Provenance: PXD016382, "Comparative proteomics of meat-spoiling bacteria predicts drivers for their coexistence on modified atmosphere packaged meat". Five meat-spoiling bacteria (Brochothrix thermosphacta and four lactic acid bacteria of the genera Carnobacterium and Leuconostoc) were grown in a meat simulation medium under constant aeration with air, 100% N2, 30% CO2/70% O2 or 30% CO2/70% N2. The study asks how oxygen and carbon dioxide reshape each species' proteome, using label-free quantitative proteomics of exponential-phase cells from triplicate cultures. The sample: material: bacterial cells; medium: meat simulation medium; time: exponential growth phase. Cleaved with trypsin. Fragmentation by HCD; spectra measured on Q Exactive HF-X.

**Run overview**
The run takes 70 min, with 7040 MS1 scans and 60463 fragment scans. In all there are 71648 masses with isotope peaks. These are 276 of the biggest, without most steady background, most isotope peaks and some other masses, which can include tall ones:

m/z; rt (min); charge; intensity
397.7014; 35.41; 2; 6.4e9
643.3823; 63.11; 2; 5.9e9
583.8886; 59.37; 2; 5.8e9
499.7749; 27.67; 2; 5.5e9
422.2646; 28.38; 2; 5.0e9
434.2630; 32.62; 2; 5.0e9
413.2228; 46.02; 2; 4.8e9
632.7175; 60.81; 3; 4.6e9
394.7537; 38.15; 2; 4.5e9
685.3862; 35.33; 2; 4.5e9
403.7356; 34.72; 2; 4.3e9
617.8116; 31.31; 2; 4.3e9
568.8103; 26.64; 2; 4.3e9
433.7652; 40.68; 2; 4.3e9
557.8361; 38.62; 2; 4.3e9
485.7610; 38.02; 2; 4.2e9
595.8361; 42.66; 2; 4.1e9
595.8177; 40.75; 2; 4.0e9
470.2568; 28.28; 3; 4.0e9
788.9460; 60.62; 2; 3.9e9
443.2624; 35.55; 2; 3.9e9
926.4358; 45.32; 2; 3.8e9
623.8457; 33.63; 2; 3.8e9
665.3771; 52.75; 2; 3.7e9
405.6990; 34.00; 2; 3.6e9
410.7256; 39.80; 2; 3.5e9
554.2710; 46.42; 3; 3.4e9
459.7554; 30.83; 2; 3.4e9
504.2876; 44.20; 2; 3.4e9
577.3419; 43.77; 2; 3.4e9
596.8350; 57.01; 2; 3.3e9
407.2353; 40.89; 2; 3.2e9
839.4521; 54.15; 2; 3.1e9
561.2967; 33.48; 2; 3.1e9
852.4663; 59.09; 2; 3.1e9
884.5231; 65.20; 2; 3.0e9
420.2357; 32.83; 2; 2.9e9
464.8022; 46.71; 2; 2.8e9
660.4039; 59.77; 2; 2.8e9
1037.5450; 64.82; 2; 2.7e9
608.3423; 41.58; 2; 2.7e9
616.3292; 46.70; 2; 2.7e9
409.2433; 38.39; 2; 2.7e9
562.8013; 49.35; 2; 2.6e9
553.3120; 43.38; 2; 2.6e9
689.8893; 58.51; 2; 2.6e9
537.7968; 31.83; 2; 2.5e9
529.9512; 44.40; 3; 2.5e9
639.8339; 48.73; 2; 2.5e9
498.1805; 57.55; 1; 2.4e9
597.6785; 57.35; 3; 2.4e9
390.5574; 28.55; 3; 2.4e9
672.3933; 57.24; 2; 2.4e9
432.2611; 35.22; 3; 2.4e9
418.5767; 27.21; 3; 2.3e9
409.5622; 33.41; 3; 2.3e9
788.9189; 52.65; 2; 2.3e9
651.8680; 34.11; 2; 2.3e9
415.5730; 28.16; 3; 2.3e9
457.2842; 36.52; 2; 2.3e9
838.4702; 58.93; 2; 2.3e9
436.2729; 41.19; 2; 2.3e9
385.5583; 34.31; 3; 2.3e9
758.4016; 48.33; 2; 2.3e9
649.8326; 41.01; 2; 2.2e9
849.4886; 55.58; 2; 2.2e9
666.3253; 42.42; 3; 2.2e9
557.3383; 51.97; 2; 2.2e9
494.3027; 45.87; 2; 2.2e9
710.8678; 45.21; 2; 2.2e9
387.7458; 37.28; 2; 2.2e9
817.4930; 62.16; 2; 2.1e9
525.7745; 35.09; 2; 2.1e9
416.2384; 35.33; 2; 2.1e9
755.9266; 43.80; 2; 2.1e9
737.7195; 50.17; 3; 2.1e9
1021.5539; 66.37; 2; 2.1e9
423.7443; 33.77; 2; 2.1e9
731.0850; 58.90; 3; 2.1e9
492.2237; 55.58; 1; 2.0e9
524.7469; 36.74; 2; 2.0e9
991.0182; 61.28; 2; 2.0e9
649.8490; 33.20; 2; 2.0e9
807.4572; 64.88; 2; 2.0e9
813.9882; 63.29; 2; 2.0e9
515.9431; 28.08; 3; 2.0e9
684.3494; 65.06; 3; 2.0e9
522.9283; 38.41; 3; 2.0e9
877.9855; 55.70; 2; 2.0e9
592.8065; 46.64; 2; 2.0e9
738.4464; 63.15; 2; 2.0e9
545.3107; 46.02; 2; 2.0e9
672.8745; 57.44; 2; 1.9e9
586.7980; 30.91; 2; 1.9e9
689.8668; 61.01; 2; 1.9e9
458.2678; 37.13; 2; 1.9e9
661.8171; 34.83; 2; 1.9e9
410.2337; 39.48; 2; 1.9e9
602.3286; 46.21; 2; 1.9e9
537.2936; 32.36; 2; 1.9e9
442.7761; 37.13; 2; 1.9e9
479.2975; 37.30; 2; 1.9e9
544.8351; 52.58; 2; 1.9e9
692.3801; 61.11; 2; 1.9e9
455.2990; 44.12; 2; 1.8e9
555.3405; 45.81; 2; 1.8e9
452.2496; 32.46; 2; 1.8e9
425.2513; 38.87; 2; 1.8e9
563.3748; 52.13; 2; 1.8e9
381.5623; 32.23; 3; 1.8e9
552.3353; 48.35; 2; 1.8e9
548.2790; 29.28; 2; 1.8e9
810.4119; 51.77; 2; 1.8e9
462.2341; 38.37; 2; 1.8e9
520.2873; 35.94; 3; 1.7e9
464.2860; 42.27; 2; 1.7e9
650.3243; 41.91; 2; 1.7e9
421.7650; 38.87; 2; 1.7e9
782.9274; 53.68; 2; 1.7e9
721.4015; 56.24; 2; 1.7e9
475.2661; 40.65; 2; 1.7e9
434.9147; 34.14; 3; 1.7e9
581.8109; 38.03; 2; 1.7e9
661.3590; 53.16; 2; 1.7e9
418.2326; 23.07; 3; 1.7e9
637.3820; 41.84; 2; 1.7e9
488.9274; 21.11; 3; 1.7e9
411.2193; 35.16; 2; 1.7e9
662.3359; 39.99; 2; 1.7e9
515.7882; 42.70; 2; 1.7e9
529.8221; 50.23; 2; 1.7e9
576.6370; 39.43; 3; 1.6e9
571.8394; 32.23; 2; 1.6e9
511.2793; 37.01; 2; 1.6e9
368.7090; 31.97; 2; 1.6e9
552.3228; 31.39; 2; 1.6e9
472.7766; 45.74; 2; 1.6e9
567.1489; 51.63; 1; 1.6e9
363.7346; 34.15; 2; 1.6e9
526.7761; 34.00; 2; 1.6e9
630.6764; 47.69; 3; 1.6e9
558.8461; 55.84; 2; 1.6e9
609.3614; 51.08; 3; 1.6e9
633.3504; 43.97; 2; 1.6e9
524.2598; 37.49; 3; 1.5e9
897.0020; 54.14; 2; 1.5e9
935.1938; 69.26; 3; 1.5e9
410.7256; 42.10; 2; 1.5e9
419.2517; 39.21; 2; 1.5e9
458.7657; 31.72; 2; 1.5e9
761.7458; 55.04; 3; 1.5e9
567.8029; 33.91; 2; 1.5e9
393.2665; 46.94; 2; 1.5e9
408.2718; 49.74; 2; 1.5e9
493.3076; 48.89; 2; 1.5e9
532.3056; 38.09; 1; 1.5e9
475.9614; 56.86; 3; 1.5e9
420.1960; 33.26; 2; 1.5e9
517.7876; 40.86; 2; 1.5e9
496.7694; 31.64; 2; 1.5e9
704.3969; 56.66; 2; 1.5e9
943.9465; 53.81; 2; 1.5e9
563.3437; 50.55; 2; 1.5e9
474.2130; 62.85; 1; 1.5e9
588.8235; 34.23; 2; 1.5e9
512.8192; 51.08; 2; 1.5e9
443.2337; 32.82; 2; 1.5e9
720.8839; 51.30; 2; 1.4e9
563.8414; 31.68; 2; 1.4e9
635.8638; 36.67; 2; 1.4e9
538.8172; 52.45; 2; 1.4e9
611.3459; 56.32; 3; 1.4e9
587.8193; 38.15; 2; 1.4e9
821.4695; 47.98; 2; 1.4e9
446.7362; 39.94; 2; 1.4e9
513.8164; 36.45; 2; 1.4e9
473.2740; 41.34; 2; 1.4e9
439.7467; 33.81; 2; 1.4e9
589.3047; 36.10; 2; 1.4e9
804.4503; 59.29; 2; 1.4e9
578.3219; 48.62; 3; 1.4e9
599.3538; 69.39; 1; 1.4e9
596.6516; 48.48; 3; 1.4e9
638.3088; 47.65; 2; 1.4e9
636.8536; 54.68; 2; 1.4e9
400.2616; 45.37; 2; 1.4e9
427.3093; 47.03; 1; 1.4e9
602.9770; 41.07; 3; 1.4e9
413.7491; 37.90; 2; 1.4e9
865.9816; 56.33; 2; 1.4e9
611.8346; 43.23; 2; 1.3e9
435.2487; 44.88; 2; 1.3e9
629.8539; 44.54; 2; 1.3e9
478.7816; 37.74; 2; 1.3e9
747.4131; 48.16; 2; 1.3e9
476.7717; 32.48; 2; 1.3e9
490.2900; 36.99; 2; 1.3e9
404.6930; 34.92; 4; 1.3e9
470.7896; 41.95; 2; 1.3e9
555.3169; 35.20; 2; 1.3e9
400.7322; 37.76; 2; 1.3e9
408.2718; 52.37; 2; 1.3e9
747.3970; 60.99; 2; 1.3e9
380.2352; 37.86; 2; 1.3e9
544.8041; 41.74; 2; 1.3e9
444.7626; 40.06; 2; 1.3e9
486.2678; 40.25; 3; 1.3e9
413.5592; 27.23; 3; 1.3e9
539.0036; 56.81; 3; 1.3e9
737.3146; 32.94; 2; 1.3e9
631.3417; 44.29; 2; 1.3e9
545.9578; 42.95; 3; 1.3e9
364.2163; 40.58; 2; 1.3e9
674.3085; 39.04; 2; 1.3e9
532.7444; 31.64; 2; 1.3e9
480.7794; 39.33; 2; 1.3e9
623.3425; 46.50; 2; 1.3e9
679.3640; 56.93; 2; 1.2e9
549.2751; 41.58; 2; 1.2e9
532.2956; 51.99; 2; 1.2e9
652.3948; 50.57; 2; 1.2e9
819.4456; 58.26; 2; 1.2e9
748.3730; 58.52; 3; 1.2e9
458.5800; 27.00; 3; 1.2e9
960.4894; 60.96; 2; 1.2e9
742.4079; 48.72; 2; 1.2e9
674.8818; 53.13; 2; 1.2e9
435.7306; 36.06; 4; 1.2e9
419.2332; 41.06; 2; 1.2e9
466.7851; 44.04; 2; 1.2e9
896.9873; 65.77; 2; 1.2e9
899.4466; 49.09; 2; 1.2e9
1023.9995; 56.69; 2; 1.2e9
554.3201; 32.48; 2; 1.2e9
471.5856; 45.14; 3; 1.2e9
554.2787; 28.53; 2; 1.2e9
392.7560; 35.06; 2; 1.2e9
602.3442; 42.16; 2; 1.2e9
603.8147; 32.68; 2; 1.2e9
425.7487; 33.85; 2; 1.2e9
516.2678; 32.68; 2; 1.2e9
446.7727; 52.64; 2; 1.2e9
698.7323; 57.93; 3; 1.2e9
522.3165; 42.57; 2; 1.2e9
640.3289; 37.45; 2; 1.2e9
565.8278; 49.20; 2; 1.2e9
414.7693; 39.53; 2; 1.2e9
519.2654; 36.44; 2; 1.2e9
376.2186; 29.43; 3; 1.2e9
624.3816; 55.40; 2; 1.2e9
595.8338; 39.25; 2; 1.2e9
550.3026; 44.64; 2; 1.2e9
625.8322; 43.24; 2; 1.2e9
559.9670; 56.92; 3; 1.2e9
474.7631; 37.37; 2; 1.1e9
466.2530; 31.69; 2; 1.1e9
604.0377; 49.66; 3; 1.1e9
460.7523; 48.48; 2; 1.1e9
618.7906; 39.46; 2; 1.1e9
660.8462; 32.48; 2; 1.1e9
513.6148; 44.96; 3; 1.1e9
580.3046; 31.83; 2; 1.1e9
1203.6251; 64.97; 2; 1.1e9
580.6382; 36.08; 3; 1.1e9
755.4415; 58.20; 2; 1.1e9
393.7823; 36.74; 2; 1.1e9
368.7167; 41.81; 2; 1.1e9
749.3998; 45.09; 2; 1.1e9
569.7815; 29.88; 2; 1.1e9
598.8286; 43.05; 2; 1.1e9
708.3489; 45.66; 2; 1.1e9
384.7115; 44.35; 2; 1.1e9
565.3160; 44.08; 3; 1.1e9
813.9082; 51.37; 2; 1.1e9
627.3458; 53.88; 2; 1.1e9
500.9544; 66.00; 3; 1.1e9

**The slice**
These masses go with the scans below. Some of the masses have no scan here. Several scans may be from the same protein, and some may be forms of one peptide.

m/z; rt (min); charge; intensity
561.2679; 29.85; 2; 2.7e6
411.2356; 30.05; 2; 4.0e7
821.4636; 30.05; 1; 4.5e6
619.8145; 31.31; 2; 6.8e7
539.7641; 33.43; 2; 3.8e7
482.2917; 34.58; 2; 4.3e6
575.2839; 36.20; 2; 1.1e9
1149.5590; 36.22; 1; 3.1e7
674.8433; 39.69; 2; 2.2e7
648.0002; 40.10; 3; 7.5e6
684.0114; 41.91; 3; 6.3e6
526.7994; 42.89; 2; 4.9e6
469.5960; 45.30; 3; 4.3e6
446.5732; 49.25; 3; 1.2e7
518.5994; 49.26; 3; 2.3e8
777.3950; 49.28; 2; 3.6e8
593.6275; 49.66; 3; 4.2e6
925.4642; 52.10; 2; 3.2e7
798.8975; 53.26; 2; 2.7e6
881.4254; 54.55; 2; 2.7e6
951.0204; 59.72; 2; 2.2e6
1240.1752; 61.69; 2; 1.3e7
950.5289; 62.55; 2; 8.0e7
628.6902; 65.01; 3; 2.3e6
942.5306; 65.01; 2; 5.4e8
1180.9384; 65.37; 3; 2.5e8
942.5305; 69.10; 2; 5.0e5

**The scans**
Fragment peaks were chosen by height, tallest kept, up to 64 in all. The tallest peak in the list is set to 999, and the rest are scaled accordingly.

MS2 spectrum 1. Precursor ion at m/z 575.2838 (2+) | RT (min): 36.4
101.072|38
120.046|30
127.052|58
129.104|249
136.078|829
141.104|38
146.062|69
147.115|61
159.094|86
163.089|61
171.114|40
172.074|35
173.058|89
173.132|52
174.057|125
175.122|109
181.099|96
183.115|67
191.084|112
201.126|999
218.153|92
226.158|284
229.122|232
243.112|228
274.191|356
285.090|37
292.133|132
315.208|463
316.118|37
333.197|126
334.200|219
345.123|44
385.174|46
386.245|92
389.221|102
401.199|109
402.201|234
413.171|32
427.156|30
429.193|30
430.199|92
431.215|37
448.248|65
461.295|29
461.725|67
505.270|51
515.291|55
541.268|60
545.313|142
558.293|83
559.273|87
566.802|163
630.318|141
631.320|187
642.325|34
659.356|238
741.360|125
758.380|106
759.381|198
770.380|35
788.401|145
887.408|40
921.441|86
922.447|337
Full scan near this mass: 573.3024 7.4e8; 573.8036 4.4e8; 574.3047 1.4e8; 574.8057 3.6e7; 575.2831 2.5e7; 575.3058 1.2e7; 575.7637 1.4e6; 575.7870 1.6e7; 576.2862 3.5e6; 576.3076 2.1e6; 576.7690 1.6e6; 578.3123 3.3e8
Rank 1: DLYQDEAPKA 0.99
Interpreted peaks:
immonium Q 101.072
immonium Y 136.078
a2 201.126
y2 218.153
b2 229.122
y3 315.208
int(DEA) 316.118
y4 386.245
int(DEAP) 413.171
y5 515.291
y6 630.318
y7 758.380
y8 921.441

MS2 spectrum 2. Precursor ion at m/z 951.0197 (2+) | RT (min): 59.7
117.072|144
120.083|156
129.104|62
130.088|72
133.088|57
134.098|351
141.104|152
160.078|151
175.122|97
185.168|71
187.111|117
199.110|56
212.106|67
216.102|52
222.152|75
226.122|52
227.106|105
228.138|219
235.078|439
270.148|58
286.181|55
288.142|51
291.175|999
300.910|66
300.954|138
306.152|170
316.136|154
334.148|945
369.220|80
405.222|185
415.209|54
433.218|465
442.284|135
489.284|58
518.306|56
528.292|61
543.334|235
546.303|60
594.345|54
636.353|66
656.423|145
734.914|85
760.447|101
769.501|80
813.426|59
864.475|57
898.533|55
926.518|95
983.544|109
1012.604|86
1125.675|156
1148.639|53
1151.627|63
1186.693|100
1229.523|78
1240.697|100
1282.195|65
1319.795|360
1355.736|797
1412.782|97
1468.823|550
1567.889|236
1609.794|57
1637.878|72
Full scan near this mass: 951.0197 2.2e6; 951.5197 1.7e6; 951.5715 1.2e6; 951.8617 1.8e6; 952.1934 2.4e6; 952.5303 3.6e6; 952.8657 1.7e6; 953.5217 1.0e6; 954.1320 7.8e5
Rank 1: M(ox)SVVIN(deam)DLNEIITGPLR 0.99
Interpreted peaks:
y1 175.122
int(SV) 187.111
int(LN) 228.138
b2 235.078
b3-64 270.148
int(SVV) 286.181
a3 306.152
b3-18 316.136
b3 334.148
b4-64 369.220
a4 405.222
b4-18 415.209
b4 433.218
y4 442.284
a5 518.306
b5-18 528.292
y5 543.334
b5 546.303
y6 656.423
y13^2 734.914
y7 769.501
y10 1125.675
y11 1240.697
y12 1355.736
y13 1468.823
y14 1567.889

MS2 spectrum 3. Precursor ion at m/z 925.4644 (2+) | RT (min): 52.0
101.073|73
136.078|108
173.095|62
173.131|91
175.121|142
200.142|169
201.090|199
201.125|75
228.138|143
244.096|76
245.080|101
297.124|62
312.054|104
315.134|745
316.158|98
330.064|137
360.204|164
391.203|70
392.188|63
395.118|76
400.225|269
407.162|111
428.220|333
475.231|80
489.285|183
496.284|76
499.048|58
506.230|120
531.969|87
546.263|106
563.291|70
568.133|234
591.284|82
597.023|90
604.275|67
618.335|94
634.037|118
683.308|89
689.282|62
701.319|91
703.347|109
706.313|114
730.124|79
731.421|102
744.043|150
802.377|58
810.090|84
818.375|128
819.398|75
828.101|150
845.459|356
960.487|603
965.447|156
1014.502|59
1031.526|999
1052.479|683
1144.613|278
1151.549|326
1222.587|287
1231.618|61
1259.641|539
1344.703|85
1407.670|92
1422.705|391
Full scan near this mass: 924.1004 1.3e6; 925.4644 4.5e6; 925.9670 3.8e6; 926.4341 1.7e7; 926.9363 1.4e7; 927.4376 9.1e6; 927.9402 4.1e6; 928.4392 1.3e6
Rank 1: AENLYDIAN(deam)NLESNLR 0.95
Interpreted peaks:
immonium Y 136.078
a2 173.095
y1 175.121
int(NL-28) 200.142
b2 201.090
int(NL) 228.138
int(EN) 244.096
b3-18 297.124
b3 315.134
int(NLY) 391.203
int(LYD) 392.188
a4 400.225
b4 428.220
y4 489.285
int(NLYD) 506.230
a5 563.291
b5 591.284
y5 618.335
b6-17 689.282
y12-17^2 703.347
b6 706.313
y6 731.421
b7-17 802.377
b7 819.398
y7 845.459
y8 960.487
y9-17 1014.502
y9 1031.526
y10 1144.613
y11 1259.641
y12 1422.705

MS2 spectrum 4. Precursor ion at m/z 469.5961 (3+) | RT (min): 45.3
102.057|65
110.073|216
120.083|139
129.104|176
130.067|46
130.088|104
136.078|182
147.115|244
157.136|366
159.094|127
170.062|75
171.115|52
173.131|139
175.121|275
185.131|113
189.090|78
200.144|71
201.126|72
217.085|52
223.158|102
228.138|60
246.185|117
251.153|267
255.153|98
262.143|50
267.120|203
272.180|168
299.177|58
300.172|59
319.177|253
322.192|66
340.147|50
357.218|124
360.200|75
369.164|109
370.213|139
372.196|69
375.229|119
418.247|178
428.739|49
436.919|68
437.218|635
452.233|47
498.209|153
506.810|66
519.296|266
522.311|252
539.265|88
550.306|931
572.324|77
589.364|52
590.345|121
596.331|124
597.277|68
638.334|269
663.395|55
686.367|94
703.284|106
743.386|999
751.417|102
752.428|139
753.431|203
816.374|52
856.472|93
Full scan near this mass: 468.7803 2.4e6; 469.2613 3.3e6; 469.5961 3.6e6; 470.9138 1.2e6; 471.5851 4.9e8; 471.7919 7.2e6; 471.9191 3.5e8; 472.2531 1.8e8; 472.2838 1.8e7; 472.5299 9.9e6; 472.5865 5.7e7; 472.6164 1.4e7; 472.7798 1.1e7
Rank 1: unassigned

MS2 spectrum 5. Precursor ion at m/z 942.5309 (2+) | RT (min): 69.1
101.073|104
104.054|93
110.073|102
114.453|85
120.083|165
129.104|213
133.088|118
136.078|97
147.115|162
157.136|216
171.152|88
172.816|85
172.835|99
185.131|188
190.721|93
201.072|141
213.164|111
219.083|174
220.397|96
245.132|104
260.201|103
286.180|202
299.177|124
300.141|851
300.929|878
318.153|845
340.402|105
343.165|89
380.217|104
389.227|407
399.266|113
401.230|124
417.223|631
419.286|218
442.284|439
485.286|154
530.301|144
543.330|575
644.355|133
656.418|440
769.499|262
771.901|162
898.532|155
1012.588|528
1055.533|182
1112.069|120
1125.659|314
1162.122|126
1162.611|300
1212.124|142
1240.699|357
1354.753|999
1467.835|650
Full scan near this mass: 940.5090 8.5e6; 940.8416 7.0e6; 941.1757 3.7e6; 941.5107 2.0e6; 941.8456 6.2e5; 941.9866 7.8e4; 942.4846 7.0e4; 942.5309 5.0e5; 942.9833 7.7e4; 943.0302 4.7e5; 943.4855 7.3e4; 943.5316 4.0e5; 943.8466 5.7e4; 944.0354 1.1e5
Against scan 2, the neutral mass is about 16.98 Da lighter. Recurring here: scan 2's y4, y5, y6, y7, y10 and y11.
Rank 1: MSVVINDLNEIITGPLR 0.99
Interpreted peaks:
immonium M 104.054
b2-18 201.072
int(VI) 213.164
b2 219.083
int(SVV) 286.180
b3-18 300.141
b3 318.153
int(IND) 343.165
a4 389.227
int(SVVI) 399.266
b4 417.223
y4 442.284
b5 530.301
y5 543.330
b6 644.355
y6 656.418
y7 769.499
y8 898.532
y9 1012.588
y10 1125.659
y11 1240.699
y12 1354.753
y13 1467.835

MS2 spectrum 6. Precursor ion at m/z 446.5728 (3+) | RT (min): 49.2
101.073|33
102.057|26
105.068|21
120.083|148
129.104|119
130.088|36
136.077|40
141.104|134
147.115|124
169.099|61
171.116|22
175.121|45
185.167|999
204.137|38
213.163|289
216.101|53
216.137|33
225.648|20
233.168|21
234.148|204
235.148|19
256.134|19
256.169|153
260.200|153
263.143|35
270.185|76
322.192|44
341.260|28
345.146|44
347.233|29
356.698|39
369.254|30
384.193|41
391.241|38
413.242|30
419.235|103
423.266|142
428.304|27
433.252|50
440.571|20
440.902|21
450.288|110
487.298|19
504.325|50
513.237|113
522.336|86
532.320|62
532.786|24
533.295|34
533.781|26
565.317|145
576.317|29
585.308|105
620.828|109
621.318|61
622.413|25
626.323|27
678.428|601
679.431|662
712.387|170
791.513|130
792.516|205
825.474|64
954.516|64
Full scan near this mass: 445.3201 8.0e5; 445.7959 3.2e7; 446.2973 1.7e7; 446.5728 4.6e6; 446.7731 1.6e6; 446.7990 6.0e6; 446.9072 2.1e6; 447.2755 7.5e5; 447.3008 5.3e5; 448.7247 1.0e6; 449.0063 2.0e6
Rank 1: PASQELFDKFR 0.99
Interpreted peaks:
immonium Q 101.073
immonium E 102.057
immonium F 120.083
a2 141.104
b2 169.099
y1 175.121
y3^2 225.648
b3 256.134
y2 322.192
int(SQE) 345.146
y5^2 356.698
b4 384.193
y6^2 413.242
prec-18^3 440.571
prec-18^3 13C 440.902
y3 450.288
b5 513.237
y8-18^2 532.786
y4 565.317
y9^2 585.308
y10^2 620.828
b6 626.323
y5 712.387
y6 825.474
y7 954.516

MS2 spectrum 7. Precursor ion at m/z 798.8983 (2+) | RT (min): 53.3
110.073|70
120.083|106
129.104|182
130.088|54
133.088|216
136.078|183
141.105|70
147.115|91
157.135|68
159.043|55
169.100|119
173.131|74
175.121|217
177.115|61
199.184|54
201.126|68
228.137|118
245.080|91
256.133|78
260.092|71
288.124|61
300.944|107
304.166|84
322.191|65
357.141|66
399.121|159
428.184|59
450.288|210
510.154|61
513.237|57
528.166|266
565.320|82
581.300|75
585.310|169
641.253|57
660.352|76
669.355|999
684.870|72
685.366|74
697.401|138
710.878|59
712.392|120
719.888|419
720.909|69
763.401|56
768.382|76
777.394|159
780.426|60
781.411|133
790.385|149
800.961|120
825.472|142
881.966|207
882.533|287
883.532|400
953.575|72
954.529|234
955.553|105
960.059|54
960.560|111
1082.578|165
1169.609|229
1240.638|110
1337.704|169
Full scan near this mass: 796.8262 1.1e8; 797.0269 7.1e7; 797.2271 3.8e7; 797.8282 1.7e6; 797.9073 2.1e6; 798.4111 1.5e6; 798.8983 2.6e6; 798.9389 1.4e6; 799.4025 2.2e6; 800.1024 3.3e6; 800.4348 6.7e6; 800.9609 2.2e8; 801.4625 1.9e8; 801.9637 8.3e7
Relative to scan 6, the neutral mass is about 259.09 Da heavier. Shared peaks include that scan's y1, y2, y3, y4, y5, y6, y7 and y9^2. Moved by the same mass: scan 6's b2 to 428.184 (b4 here).
Rank 1: (carb)-DTPASQELFDKFR 0.90
Interpreted peaks:
immonium F 120.083
b1 159.043
y1 175.121
int(PAS) 256.133
b2 260.092
y2 322.191
b3 357.141
b4 428.184
y3 450.288
int(PASQE) 513.237
y4 565.320
y9^2 585.310
y11-18^2 660.352
y11^2 669.355
y12-18^2 710.878
y5 712.392
y12^2 719.888
prec-17^2 790.385
y6 825.472
y7 954.529
y8 1082.578
y9 1169.609
y10 1240.638
y11 1337.704

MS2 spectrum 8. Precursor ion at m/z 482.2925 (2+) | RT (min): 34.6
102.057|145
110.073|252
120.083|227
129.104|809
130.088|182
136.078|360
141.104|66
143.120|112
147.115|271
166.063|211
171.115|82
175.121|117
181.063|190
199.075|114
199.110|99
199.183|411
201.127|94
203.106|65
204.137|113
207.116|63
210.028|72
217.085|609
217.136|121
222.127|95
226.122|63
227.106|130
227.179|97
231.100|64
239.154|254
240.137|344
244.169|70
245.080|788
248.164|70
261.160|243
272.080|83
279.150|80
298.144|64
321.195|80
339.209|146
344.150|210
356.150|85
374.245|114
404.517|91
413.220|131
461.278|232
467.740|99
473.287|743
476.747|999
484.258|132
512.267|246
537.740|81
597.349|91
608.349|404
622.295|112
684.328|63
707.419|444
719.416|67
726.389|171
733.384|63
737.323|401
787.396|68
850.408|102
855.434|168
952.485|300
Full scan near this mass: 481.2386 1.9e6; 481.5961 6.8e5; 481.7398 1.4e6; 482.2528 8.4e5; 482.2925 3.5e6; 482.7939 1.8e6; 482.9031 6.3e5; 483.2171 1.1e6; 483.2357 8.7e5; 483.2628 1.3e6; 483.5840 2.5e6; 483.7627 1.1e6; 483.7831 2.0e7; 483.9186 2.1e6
Rank 1: QKVFSLGGK 0.99
Interpreted peaks:
immonium F 120.083
y1-18 129.104
y1-17 130.088
y1 147.115
y2 204.137
b2-18 239.154
b2-17 240.137
y3 261.160
b3-17 339.209
y4 374.245
y5 461.278
prec-18^2 473.287
y6 608.349
y7 707.419

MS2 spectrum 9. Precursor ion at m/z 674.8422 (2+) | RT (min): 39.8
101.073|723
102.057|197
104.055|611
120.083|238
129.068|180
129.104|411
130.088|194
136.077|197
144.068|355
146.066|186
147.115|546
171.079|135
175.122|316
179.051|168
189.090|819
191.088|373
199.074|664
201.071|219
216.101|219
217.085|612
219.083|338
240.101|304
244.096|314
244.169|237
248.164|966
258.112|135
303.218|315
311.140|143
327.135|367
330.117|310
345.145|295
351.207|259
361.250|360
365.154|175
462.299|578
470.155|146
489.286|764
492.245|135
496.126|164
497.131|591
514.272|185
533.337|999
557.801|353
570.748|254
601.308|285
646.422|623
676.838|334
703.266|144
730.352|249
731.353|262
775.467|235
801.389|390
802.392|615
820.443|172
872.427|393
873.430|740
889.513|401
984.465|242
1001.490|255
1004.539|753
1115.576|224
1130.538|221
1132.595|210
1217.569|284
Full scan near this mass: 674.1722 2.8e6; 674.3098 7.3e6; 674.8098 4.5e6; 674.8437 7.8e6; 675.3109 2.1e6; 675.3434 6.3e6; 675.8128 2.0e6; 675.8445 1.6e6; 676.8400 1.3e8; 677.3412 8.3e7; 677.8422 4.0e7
Rank 1: DTQDNEIATITK 0.99
Interpreted peaks:
immonium Q 101.073
immonium E 102.057
y1-18 129.104
y1-17 130.088
y1 147.115
a2 189.090
b2-18 199.074
int(QD-28) 216.101
b2 217.085
int(QD) 244.096
y2 248.164
b3-18 327.135
b3 345.145
y3 361.250
y4 462.299
y5 533.337
y10-18^2 557.801
y6 646.422
b6 703.266
y7 775.467
y8 889.513
y9 1004.539
y10-17 1115.576
y10 1132.595
Further peaks fit a co-eluting peptide: MSEQAAESYGFK (2+, m/z 674.31): b2 219.083, y3 351.207, y4 514.272, y5 601.308, y6 730.352, y7 801.389, y8 872.427

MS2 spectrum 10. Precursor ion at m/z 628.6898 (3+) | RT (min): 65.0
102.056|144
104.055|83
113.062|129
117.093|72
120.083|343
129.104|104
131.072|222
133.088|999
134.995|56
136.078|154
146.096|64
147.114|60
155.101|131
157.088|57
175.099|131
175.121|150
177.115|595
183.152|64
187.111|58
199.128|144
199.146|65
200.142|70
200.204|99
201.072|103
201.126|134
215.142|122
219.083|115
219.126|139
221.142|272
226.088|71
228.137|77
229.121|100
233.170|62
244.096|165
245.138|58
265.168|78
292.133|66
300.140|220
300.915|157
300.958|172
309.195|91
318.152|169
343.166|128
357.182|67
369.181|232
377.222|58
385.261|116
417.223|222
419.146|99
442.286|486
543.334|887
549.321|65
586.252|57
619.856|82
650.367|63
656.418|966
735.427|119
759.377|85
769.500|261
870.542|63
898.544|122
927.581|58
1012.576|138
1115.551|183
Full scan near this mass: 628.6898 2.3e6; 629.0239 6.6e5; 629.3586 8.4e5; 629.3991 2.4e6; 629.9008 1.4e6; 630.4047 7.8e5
The same neutral mass as scan 5, at another charge, but 4 min earlier. The peaks in common include scan 5's b3, b4, y4, y5, y6, y7, y8 and y9.
Rank 1: MSVVINDLNEIITGPLR 0.99
Interpreted peaks:
immonium E 102.056
immonium M 104.055
y1 175.121
b2-18 201.072
b2 219.083
b3-18 300.140
b3 318.152
int(IND) 343.166
int(LNE) 357.182
y3 385.261
b4 417.223
y4 442.286
y5 543.334
y6 656.418
b7 759.377
y7 769.500
y8 898.544
y9 1012.576
b10 1115.551

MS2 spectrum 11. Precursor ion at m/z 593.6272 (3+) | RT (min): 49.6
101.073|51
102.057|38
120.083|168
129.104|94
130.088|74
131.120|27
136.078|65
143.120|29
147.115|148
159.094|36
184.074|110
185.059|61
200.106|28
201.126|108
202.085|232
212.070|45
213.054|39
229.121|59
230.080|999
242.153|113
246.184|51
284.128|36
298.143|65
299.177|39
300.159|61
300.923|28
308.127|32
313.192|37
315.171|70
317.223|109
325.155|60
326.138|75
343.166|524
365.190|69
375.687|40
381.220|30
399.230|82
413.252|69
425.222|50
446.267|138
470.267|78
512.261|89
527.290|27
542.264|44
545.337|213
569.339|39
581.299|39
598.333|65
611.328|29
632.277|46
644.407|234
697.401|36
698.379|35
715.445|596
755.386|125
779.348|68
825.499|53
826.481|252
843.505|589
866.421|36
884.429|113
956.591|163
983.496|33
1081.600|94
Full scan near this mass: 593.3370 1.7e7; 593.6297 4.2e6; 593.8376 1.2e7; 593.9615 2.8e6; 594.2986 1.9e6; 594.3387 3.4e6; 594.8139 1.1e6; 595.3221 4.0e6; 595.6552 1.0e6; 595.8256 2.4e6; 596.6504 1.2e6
Rank 1: QNDKYFVEGSVFSMK 0.99
Interpreted peaks:
a1 101.073
immonium E 102.057
immonium F 120.083
y1-18 129.104
y1-17 130.088
immonium Y 136.078
y1 147.115
b5^2 325.155
y3 365.190
y4 512.261
y5 611.328
b5-17 632.277
y7 755.386
b6-17 779.348
y8-18 866.421
y8 884.429
y9 983.496
Further peaks fit a co-eluting peptide: NDIQAVVEAVK (2+, m/z 593.34): b2 230.080, y2 246.184, y3 317.223, b3 343.166, y4 446.267, b5 542.264, y5 545.337, y6 644.407, y7 715.445, y8 843.505, y9 956.591

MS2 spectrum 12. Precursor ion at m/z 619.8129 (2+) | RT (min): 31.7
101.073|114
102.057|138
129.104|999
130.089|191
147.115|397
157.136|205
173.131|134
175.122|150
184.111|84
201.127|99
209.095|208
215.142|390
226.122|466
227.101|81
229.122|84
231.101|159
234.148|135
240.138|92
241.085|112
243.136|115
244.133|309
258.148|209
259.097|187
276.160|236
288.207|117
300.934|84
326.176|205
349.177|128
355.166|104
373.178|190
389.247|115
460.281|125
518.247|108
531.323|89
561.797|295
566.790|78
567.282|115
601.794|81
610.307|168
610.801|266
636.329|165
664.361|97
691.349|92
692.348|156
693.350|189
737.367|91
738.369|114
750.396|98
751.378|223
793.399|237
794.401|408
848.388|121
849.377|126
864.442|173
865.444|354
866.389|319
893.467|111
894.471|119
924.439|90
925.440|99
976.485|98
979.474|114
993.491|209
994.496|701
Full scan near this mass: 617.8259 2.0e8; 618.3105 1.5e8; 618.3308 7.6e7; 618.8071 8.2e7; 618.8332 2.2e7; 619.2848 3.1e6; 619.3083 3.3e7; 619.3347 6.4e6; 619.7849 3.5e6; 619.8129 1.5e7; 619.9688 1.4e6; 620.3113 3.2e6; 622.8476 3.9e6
Rank 1: DKENSMAALEK as its M+3 isotope 0.95
Interpreted peaks:
immonium E 102.057
y1-18 129.104
y1-17 130.089
y1 147.115
b2-18 226.122
b2 244.133
y2-18 258.148
y2 276.160
b3-18 355.166
b3 373.178
y3 389.247
y4 460.281
y5 531.323

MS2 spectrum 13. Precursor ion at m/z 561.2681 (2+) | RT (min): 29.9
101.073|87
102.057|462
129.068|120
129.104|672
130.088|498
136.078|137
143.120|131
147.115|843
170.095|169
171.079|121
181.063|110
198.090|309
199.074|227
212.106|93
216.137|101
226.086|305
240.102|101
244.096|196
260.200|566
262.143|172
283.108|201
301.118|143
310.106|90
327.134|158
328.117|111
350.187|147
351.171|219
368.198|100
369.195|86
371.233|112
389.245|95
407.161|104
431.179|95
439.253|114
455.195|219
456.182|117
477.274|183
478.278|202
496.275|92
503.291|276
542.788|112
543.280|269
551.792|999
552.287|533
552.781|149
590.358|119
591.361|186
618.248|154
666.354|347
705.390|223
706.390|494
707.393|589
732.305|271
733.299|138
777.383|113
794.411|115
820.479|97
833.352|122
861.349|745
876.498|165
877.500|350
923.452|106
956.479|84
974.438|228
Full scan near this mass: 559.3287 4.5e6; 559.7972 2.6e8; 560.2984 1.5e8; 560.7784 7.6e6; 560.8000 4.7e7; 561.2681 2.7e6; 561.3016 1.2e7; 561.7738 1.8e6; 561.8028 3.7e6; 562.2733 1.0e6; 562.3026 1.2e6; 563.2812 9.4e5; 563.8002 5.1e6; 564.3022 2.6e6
Rank 1: (pyro)-QSEQYNELK 0.99
Interpreted peaks:
immonium Q 101.073
immonium E 102.057
y1-18 129.104
y1-17 130.088
immonium Y 136.078
y1 147.115
a2 171.079
b2-18 181.063
b2 199.074
y2 260.200
b3-18 310.106
b3 328.117
y3-18 371.233
y3 389.245
int(YNE) 407.161
b4 456.182
y4 503.291
y5 666.354
y6-17 777.383
y6 794.411
y7 923.452
Further peaks fit a co-eluting peptide: ENGIDLSKDK (2+, m/z 559.80): b2 244.096, y2 262.143, b3 301.118, y4 477.274, y5 590.358, y6 705.390

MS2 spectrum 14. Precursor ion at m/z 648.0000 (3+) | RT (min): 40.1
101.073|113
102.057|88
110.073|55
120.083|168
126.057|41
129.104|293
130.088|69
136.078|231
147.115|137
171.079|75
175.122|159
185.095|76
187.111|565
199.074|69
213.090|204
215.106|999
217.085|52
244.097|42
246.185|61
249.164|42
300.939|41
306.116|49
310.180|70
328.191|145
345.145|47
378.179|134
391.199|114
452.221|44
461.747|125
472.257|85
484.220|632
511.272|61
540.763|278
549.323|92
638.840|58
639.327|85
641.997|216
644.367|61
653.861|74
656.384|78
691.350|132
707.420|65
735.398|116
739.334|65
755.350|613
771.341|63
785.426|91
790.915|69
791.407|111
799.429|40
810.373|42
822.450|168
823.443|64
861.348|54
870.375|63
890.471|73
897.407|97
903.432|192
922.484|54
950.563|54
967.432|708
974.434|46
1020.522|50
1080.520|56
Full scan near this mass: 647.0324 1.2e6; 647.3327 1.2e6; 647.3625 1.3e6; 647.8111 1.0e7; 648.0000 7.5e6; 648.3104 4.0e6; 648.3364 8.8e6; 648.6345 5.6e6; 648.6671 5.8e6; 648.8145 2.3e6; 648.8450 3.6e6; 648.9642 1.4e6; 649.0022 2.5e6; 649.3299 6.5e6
Rank 1: QSEQYNELKN(deam)AYQVVK 0.90
Interpreted peaks:
a1 101.073
immonium E 102.057
y1-18 129.104
y1-17 130.088
immonium Y 136.078
y1 147.115
b2-17 199.074
y2 246.185
y5-17^2 310.180
b3 345.145
prec-18^3 641.997
y11^2 653.861
y6 707.420
y12^2 735.398
y13-17^2 790.915
y13^2 799.429
y7 822.450
b7-18 861.348
b8-18 974.434

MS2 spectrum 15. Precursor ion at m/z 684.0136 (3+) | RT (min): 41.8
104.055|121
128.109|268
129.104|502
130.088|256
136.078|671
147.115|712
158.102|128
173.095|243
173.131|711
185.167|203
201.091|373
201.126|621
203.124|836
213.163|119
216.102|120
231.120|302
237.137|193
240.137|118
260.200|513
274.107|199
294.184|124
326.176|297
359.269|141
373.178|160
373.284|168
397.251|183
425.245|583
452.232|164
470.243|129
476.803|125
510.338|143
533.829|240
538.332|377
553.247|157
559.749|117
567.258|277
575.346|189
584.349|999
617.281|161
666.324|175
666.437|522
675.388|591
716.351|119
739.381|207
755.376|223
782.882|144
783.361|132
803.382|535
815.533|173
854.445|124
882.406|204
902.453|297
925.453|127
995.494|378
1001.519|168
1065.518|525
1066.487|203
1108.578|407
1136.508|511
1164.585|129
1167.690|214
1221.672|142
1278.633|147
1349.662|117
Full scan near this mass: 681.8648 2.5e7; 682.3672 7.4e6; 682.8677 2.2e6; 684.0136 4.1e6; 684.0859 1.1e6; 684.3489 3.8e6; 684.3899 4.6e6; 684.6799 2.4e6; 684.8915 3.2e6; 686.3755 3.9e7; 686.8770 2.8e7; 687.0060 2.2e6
Rank 1: VTGDLSQANVYVSVM(ox)GHEK 0.99
Interpreted peaks:
immonium M 104.055
y1-18 129.104
y1-17 130.088
immonium Y 136.078
y1 147.115
a2 173.131
b2 201.126
b3-18 240.137
int(TGD) 274.107
b4 373.178
y4-18 452.232
y4 470.243
y5 617.281
y6 716.351
y7-64 739.381
y14^2 782.882
y7 803.382
y8 902.453
y17^2 925.453
y9-64 1001.519
y9 1065.518
y10 1164.585
y11 1278.633
y12 1349.662
Further peaks fit a co-eluting peptide: AETGGHTEVLLLK (2+, m/z 684.39): b2 201.091, y2 260.200, y3 373.284, b6 553.247, y7 815.533, b9 882.406, b10 995.494, b11 1108.578, y11 1167.690, b12 1221.672

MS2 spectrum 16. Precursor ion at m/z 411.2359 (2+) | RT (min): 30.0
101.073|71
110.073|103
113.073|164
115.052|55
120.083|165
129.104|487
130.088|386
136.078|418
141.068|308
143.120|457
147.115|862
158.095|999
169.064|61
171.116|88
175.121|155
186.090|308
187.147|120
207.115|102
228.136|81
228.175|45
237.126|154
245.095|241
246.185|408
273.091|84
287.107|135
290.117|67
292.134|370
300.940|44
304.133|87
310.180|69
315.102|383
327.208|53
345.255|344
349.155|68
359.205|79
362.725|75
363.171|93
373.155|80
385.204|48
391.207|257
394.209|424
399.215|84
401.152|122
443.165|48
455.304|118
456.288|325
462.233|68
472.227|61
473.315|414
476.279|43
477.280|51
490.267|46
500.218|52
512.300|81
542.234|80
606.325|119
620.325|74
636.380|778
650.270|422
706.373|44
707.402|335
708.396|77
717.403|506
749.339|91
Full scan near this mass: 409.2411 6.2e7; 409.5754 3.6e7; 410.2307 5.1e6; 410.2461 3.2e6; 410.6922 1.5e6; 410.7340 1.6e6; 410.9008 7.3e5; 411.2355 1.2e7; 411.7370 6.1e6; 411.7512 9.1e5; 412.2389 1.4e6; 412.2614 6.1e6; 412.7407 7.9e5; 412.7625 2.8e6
Rank 1: NAYQVVK 0.99
Interpreted peaks:
immonium Q 101.073
y1-18 129.104
y1-17 130.088
immonium Y 136.078
y1 147.115
a2 158.095
b2-17 169.064
b2 186.090
int(QV) 228.136
y2-18 228.175
y2 246.185
int(YQ) 292.134
y5-17^2 310.180
int(QVV) 327.208
y3 345.255
b3 349.155
int(AYQ) 363.171
y4-18 455.304
y4-17 456.288
y4 473.315
y5 636.380

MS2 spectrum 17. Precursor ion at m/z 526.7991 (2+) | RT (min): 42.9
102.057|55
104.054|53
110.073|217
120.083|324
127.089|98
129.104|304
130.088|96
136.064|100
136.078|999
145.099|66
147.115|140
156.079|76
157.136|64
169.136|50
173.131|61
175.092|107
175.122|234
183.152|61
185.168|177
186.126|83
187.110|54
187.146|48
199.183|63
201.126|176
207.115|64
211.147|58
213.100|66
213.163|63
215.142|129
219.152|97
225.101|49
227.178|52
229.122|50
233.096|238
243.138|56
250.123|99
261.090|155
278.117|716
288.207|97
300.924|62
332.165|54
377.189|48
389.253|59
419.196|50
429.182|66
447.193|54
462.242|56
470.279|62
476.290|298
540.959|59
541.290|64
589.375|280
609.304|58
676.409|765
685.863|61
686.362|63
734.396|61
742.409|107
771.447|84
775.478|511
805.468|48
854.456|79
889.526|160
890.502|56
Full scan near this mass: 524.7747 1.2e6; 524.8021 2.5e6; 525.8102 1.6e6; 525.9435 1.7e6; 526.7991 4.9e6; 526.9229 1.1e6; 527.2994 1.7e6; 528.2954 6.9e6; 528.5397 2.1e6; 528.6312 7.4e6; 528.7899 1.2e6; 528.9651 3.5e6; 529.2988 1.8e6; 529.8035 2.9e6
Rank 1: YNVSISTIR 0.99
Interpreted peaks:
immonium Y 136.078
int(SI-28) 173.131
y1 175.122
int(VS) 187.110
int(TI-28) 187.146
int(SI) 201.126
int(TI) 215.142
a2 250.123
b2-17 261.090
b2 278.117
y2 288.207
b3 377.189
y3 389.253
b4-17 447.193
y4 476.290
y5 589.375
y6 676.409
y7 775.478
y8 889.526

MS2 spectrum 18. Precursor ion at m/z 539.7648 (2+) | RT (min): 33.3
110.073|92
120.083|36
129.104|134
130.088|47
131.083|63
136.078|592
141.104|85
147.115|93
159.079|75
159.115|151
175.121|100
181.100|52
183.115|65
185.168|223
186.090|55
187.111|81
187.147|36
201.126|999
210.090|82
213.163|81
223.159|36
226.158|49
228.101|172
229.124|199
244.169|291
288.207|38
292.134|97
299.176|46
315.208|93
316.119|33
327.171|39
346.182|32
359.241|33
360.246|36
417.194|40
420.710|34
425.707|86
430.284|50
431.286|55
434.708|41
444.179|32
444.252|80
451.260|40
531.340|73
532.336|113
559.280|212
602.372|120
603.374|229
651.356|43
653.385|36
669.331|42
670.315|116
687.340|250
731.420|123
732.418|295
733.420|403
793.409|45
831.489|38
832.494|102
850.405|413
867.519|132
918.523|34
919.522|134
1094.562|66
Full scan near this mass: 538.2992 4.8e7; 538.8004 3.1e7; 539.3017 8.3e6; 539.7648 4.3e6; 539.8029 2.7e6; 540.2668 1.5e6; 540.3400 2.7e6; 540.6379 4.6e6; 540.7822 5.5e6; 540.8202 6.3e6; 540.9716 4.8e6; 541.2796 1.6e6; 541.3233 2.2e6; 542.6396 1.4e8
Relative to scan 1, the neutral mass is about 71.04 Da lighter. The peaks in common include that scan's b2. Moved by the same mass: that scan's y2 to 147.115 (y1 here), y3 to 244.169 (y2 here), y4 to 315.208 (y3 here), y5 to 444.252 (y4 here), y6 to 559.280 (y5 here).
Rank 1: DLYQDEAPK 0.99
Interpreted peaks:
y1-18 129.104
y1-17 130.088
immonium Y 136.078
y1 147.115
a2 201.126
y2-18 226.158
b2 229.124
y2 244.169
int(YQ) 292.134
y3 315.208
int(DEA) 316.119
y7-17^2 417.194
y7^2 425.707
int(QDEA) 444.179
y4 444.252
y5 559.280
y6-18 669.331
y6-17 670.315
y6 687.340
y7 850.405

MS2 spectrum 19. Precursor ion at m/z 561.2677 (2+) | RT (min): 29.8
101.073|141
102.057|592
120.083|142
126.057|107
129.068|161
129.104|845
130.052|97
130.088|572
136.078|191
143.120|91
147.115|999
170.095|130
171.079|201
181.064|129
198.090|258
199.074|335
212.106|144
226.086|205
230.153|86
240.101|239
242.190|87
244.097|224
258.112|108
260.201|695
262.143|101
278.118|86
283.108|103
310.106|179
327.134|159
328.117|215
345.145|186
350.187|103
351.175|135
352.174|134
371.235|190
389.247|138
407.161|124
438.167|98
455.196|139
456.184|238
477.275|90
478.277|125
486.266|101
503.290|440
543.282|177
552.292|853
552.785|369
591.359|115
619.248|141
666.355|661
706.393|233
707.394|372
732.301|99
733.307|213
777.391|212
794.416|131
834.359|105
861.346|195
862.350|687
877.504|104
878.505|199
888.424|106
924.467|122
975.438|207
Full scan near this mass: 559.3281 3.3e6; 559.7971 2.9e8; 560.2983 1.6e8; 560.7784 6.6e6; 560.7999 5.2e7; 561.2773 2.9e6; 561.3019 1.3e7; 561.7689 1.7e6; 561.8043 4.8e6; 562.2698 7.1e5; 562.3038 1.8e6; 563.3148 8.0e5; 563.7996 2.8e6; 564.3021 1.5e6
Same precursor as scan 13 and at about the same time. Shared peaks include scan 13's b3, b4, y1, y2, y3, y4, y5 and y6.
Rank 1: (pyro)-QSEQYNELK 0.99
Interpreted peaks:
immonium Q 101.073
immonium E 102.057
y1-18 129.104
y1-17 130.088
immonium Y 136.078
y1 147.115
a2 171.079
b2-18 181.064
b2 199.074
y2-18 242.190
y2 260.201
b3-18 310.106
int(SEQ-18) 327.134
b3 328.117
int(SEQ) 345.145
y3-18 371.235
y3 389.247
int(YNE) 407.161
b4-18 438.167
b4 456.184
y4-17 486.266
y4 503.290
b5 619.248
y5 666.355
y6-17 777.391
y6 794.416

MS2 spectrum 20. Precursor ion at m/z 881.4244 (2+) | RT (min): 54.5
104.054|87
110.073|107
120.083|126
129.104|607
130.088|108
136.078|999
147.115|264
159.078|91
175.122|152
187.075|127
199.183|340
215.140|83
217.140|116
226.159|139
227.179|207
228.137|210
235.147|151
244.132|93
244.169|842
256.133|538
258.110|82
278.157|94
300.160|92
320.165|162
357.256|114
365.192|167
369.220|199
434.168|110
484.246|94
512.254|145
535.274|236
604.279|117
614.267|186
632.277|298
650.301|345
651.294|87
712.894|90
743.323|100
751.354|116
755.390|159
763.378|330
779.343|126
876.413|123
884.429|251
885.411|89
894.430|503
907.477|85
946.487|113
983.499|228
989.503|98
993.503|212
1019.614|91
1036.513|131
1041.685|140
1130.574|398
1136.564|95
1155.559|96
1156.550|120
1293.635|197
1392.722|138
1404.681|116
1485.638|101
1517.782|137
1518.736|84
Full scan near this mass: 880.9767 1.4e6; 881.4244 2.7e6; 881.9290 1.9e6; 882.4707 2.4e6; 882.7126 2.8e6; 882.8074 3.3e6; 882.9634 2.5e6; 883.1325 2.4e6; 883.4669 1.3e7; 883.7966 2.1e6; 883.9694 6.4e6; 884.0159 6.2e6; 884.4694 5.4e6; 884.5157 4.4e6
Compared with scan 11, the neutral mass is about 17.03 Da lighter. Shared peaks include scan 11's y1, y3, y4, y7, y8 and y9.
Rank 1: (pyro)-QNDKYFVEGSVFSMK 0.99
Interpreted peaks:
immonium M 104.054
immonium F 120.083
y1-18 129.104
y1-17 130.088
immonium Y 136.078
y1 147.115
int(GSV) 244.132
y2 278.157
y3 365.192
y4 512.254
a5 604.279
b5-18 614.267
b5 632.277
a6 751.354
y7 755.390
b6 779.343
y8 884.429
y9 983.499
y10 1130.574
y11 1293.635
y13-18 1518.736
Further peaks fit a co-eluting peptide: DAIDTPHTFDDQEYVMIDTAGMR (3+, m/z 881.07): y1 175.122, b2 187.075, b3 300.160, y5 535.274, y6 650.301, y8 894.430, y9 993.503, b13 1485.638

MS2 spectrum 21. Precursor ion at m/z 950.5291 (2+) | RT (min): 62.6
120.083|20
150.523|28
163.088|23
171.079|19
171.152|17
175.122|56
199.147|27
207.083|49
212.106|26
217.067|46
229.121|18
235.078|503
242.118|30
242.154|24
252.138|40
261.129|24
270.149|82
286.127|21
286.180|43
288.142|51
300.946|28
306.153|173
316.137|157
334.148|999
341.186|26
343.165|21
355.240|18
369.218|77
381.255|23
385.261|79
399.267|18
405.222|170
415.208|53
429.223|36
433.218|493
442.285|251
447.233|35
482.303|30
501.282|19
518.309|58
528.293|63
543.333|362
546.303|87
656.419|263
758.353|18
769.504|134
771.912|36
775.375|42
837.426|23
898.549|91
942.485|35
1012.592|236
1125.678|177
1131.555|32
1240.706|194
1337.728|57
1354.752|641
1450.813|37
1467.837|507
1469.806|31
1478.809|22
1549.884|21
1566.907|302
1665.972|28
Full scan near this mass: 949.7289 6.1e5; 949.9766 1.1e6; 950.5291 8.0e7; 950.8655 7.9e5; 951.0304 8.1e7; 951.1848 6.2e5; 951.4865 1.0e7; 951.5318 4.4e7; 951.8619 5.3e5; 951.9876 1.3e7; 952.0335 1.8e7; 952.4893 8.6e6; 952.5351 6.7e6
Compared with scan 2, the neutral mass is about 0.98 Da lighter. Shared peaks include that scan's b5, y1, y4, y5, y6, y7, y10 and y11. Moved by the same mass: scan 2's y12 to 1354.752, y13 to 1467.837, y14 to 1566.907.
Rank 1: M(ox)SVVINDLNEIITGPLR 0.99
Interpreted peaks:
b2-64 171.079
int(VV-28) 171.152
y1 175.122
int(VV) 199.147
a2 207.083
b2-18 217.067
int(DL) 229.121
b2 235.078
b3-64 270.149
int(SVV) 286.180
a3 306.153
b3-18 316.137
b3 334.148
int(IND) 343.165
b4-64 369.218
y3 385.261
int(SVVI) 399.267
a4 405.222
b4-18 415.208
b4 433.218
y4 442.285
b5-64 482.303
a5 518.309
b5-18 528.293
y5 543.333
b5 546.303
y6 656.419
b7-17 758.353
y7 769.504
b7 775.375
y8 898.549
y9 1012.592
y10 1125.678
b10 1131.555
y11 1240.706
y12-17 1337.728
y12 1354.752
y13-17 1450.813
y13 1467.837
y14-17 1549.884
y14 1566.907
y15 1665.972

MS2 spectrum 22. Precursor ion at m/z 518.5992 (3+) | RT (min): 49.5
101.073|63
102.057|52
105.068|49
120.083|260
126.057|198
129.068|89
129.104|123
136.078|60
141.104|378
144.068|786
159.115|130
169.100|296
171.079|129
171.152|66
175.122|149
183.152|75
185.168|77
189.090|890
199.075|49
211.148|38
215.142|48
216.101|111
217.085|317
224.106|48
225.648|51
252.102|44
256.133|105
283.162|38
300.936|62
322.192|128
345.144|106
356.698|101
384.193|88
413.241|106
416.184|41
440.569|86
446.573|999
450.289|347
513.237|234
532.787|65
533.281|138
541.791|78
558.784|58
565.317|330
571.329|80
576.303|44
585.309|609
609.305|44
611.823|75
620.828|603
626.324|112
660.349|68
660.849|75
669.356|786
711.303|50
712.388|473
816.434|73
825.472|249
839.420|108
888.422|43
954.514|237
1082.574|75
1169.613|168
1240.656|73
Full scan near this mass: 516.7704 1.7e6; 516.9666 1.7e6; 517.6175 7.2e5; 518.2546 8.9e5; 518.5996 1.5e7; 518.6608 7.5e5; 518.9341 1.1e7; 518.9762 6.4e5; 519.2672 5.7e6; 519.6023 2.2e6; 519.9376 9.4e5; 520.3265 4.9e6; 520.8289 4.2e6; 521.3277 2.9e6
Relative to scan 7, the neutral mass is about 43.01 Da lighter. Shared peaks include that scan's y5, y6, y7, y8, y9, y9^2, y10 and y11^2. Moved by the same mass: scan 7's b2 to 217.085.
Rank 1: DTPASQELFDKFR 0.99
Interpreted peaks:
immonium Q 101.073
immonium E 102.057
immonium F 120.083
int(PA-28) 141.104
int(PA) 169.100
y1 175.122
a2 189.090
b2-18 199.075
int(SQ) 216.101
b2 217.085
y3^2 225.648
int(PAS) 256.133
y4^2 283.162
y2 322.192
int(SQE) 345.144
y5^2 356.698
int(PASQ) 384.193
y6^2 413.241
int(ASQE) 416.184
y11^3 446.573
y3 450.289
int(PASQE) 513.237
y8-18^2 532.787
y8-17^2 533.281
y8^2 541.791
y4 565.317
y9-18^2 576.303
y9^2 585.309
y10-18^2 611.823
y10^2 620.828
int(PASQEL) 626.324
y11-18^2 660.349
y11-18^2 13C 660.849
y11^2 669.356
b7-18 711.303
y5 712.388
y6 825.472
y7 954.514
y8 1082.574
y9 1169.613
y10 1240.656

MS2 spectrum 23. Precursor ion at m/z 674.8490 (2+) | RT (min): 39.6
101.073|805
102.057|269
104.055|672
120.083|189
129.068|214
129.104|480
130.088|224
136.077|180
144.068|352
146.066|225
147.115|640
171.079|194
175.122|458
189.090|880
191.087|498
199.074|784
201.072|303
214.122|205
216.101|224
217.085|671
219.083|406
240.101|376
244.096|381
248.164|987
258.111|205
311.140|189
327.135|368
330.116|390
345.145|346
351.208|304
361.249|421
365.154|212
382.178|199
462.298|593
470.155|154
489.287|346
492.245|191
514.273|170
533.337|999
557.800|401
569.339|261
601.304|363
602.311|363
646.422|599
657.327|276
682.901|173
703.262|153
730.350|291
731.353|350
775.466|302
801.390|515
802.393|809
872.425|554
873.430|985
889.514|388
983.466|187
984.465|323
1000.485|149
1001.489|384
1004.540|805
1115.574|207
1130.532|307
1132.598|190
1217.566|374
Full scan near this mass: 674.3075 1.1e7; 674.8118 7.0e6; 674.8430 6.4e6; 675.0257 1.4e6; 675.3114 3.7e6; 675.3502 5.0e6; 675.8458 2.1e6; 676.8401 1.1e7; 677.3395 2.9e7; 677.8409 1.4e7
The same precursor as scan 9 and at about the same time. The peaks in common include that scan's y3, y4, y5, y6, y7, y8, y9 and y10.
Rank 1: DTQDNEIATITK 0.90
Interpreted peaks:
immonium Q 101.073
immonium E 102.057
y1-18 129.104
y1-17 130.088
y1 147.115
a2 189.090
b2-18 199.074
b2 217.085
y2 248.164
b3-18 327.135
b3 345.145
y3 361.249
y4 462.298
y5 533.337
y10-18^2 557.800
y6 646.422
b6 703.262
y7 775.466
y8 889.514
y9 1004.540
y10-17 1115.574
y10 1132.598
Further peaks fit a co-eluting peptide: MSEQAAESYGFK (2+, m/z 674.31): b2 219.083, y3 351.208, y4 514.273, y5 601.304, y6 730.350, y7 801.390, y8 872.425, y9 1000.485

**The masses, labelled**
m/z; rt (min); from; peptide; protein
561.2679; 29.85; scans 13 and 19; (pyro)-QSEQYNELK; yheA
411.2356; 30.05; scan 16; NAYQVVK; yheA
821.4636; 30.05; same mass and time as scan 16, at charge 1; NAYQVVK; yheA
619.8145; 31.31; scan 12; DKENSMAALEK as its M+3 isotope; rbfA
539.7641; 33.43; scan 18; DLYQDEAPK; yheA
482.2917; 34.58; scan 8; QKVFSLGGK; LURP-one-related family protein (A0A2X0QYX1)
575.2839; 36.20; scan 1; DLYQDEAPKA; yheA
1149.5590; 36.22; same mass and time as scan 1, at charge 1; DLYQDEAPKA; yheA
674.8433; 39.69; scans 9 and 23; DTQDNEIATITK; LURP-one-related family protein (A0A2X0QYX1)
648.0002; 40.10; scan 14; QSEQYNELKN(deam)AYQVVK; yheA
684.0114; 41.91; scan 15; VTGDLSQANVYVSVM(ox)GHEK; rbfA
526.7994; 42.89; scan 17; YNVSISTIR; Uncharacterized protein (A0A1D2JQY4)
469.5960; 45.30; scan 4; unknown; -
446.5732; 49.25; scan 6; PASQELFDKFR; yheA
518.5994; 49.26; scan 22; DTPASQELFDKFR; yheA
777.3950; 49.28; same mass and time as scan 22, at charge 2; DTPASQELFDKFR; yheA
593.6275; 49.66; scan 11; QNDKYFVEGSVFSMK; LURP-one-related family protein (A0A2X0QYX1)
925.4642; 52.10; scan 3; AENLYDIAN(deam)NLESNLR; yheA
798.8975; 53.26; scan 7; (carb)-DTPASQELFDKFR; yheA
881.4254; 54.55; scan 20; (pyro)-QNDKYFVEGSVFSMK; LURP-one-related family protein (A0A2X0QYX1)
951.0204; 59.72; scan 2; M(ox)SVVIN(deam)DLNEIITGPLR; yheA
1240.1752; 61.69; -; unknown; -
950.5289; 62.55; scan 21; M(ox)SVVINDLNEIITGPLR; yheA
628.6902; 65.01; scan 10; MSVVINDLNEIITGPLR; yheA
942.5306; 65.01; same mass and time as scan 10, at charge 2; MSVVINDLNEIITGPLR; yheA
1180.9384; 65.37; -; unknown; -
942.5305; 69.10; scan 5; MSVVINDLNEIITGPLR; yheA

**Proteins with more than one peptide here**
- Scans 1, 2, 3, 5, 6, 7, 10, 13, 14, 16, 18, 19, 21 and 22: 9 peptides of UPF0342 protein BTBSAS_90085 (yheA, A0A1D2L2L8). These scans cover residues 2-46 and 93-119 of its 119 residues.
- Scans 8, 9, 11, 20 and 23: 3 peptides of LURP-one-related family protein (BTBSAS_50106, A0A2X0QYX1). These scans cover residues 15-23, 31-45 and 52-63 of its 172 residues.
- Scans 12 and 15: 2 peptides of Ribosome-binding factor A (rbfA, A0A1D2K5S2). These scans cover residues 40-69 of its 115 residues.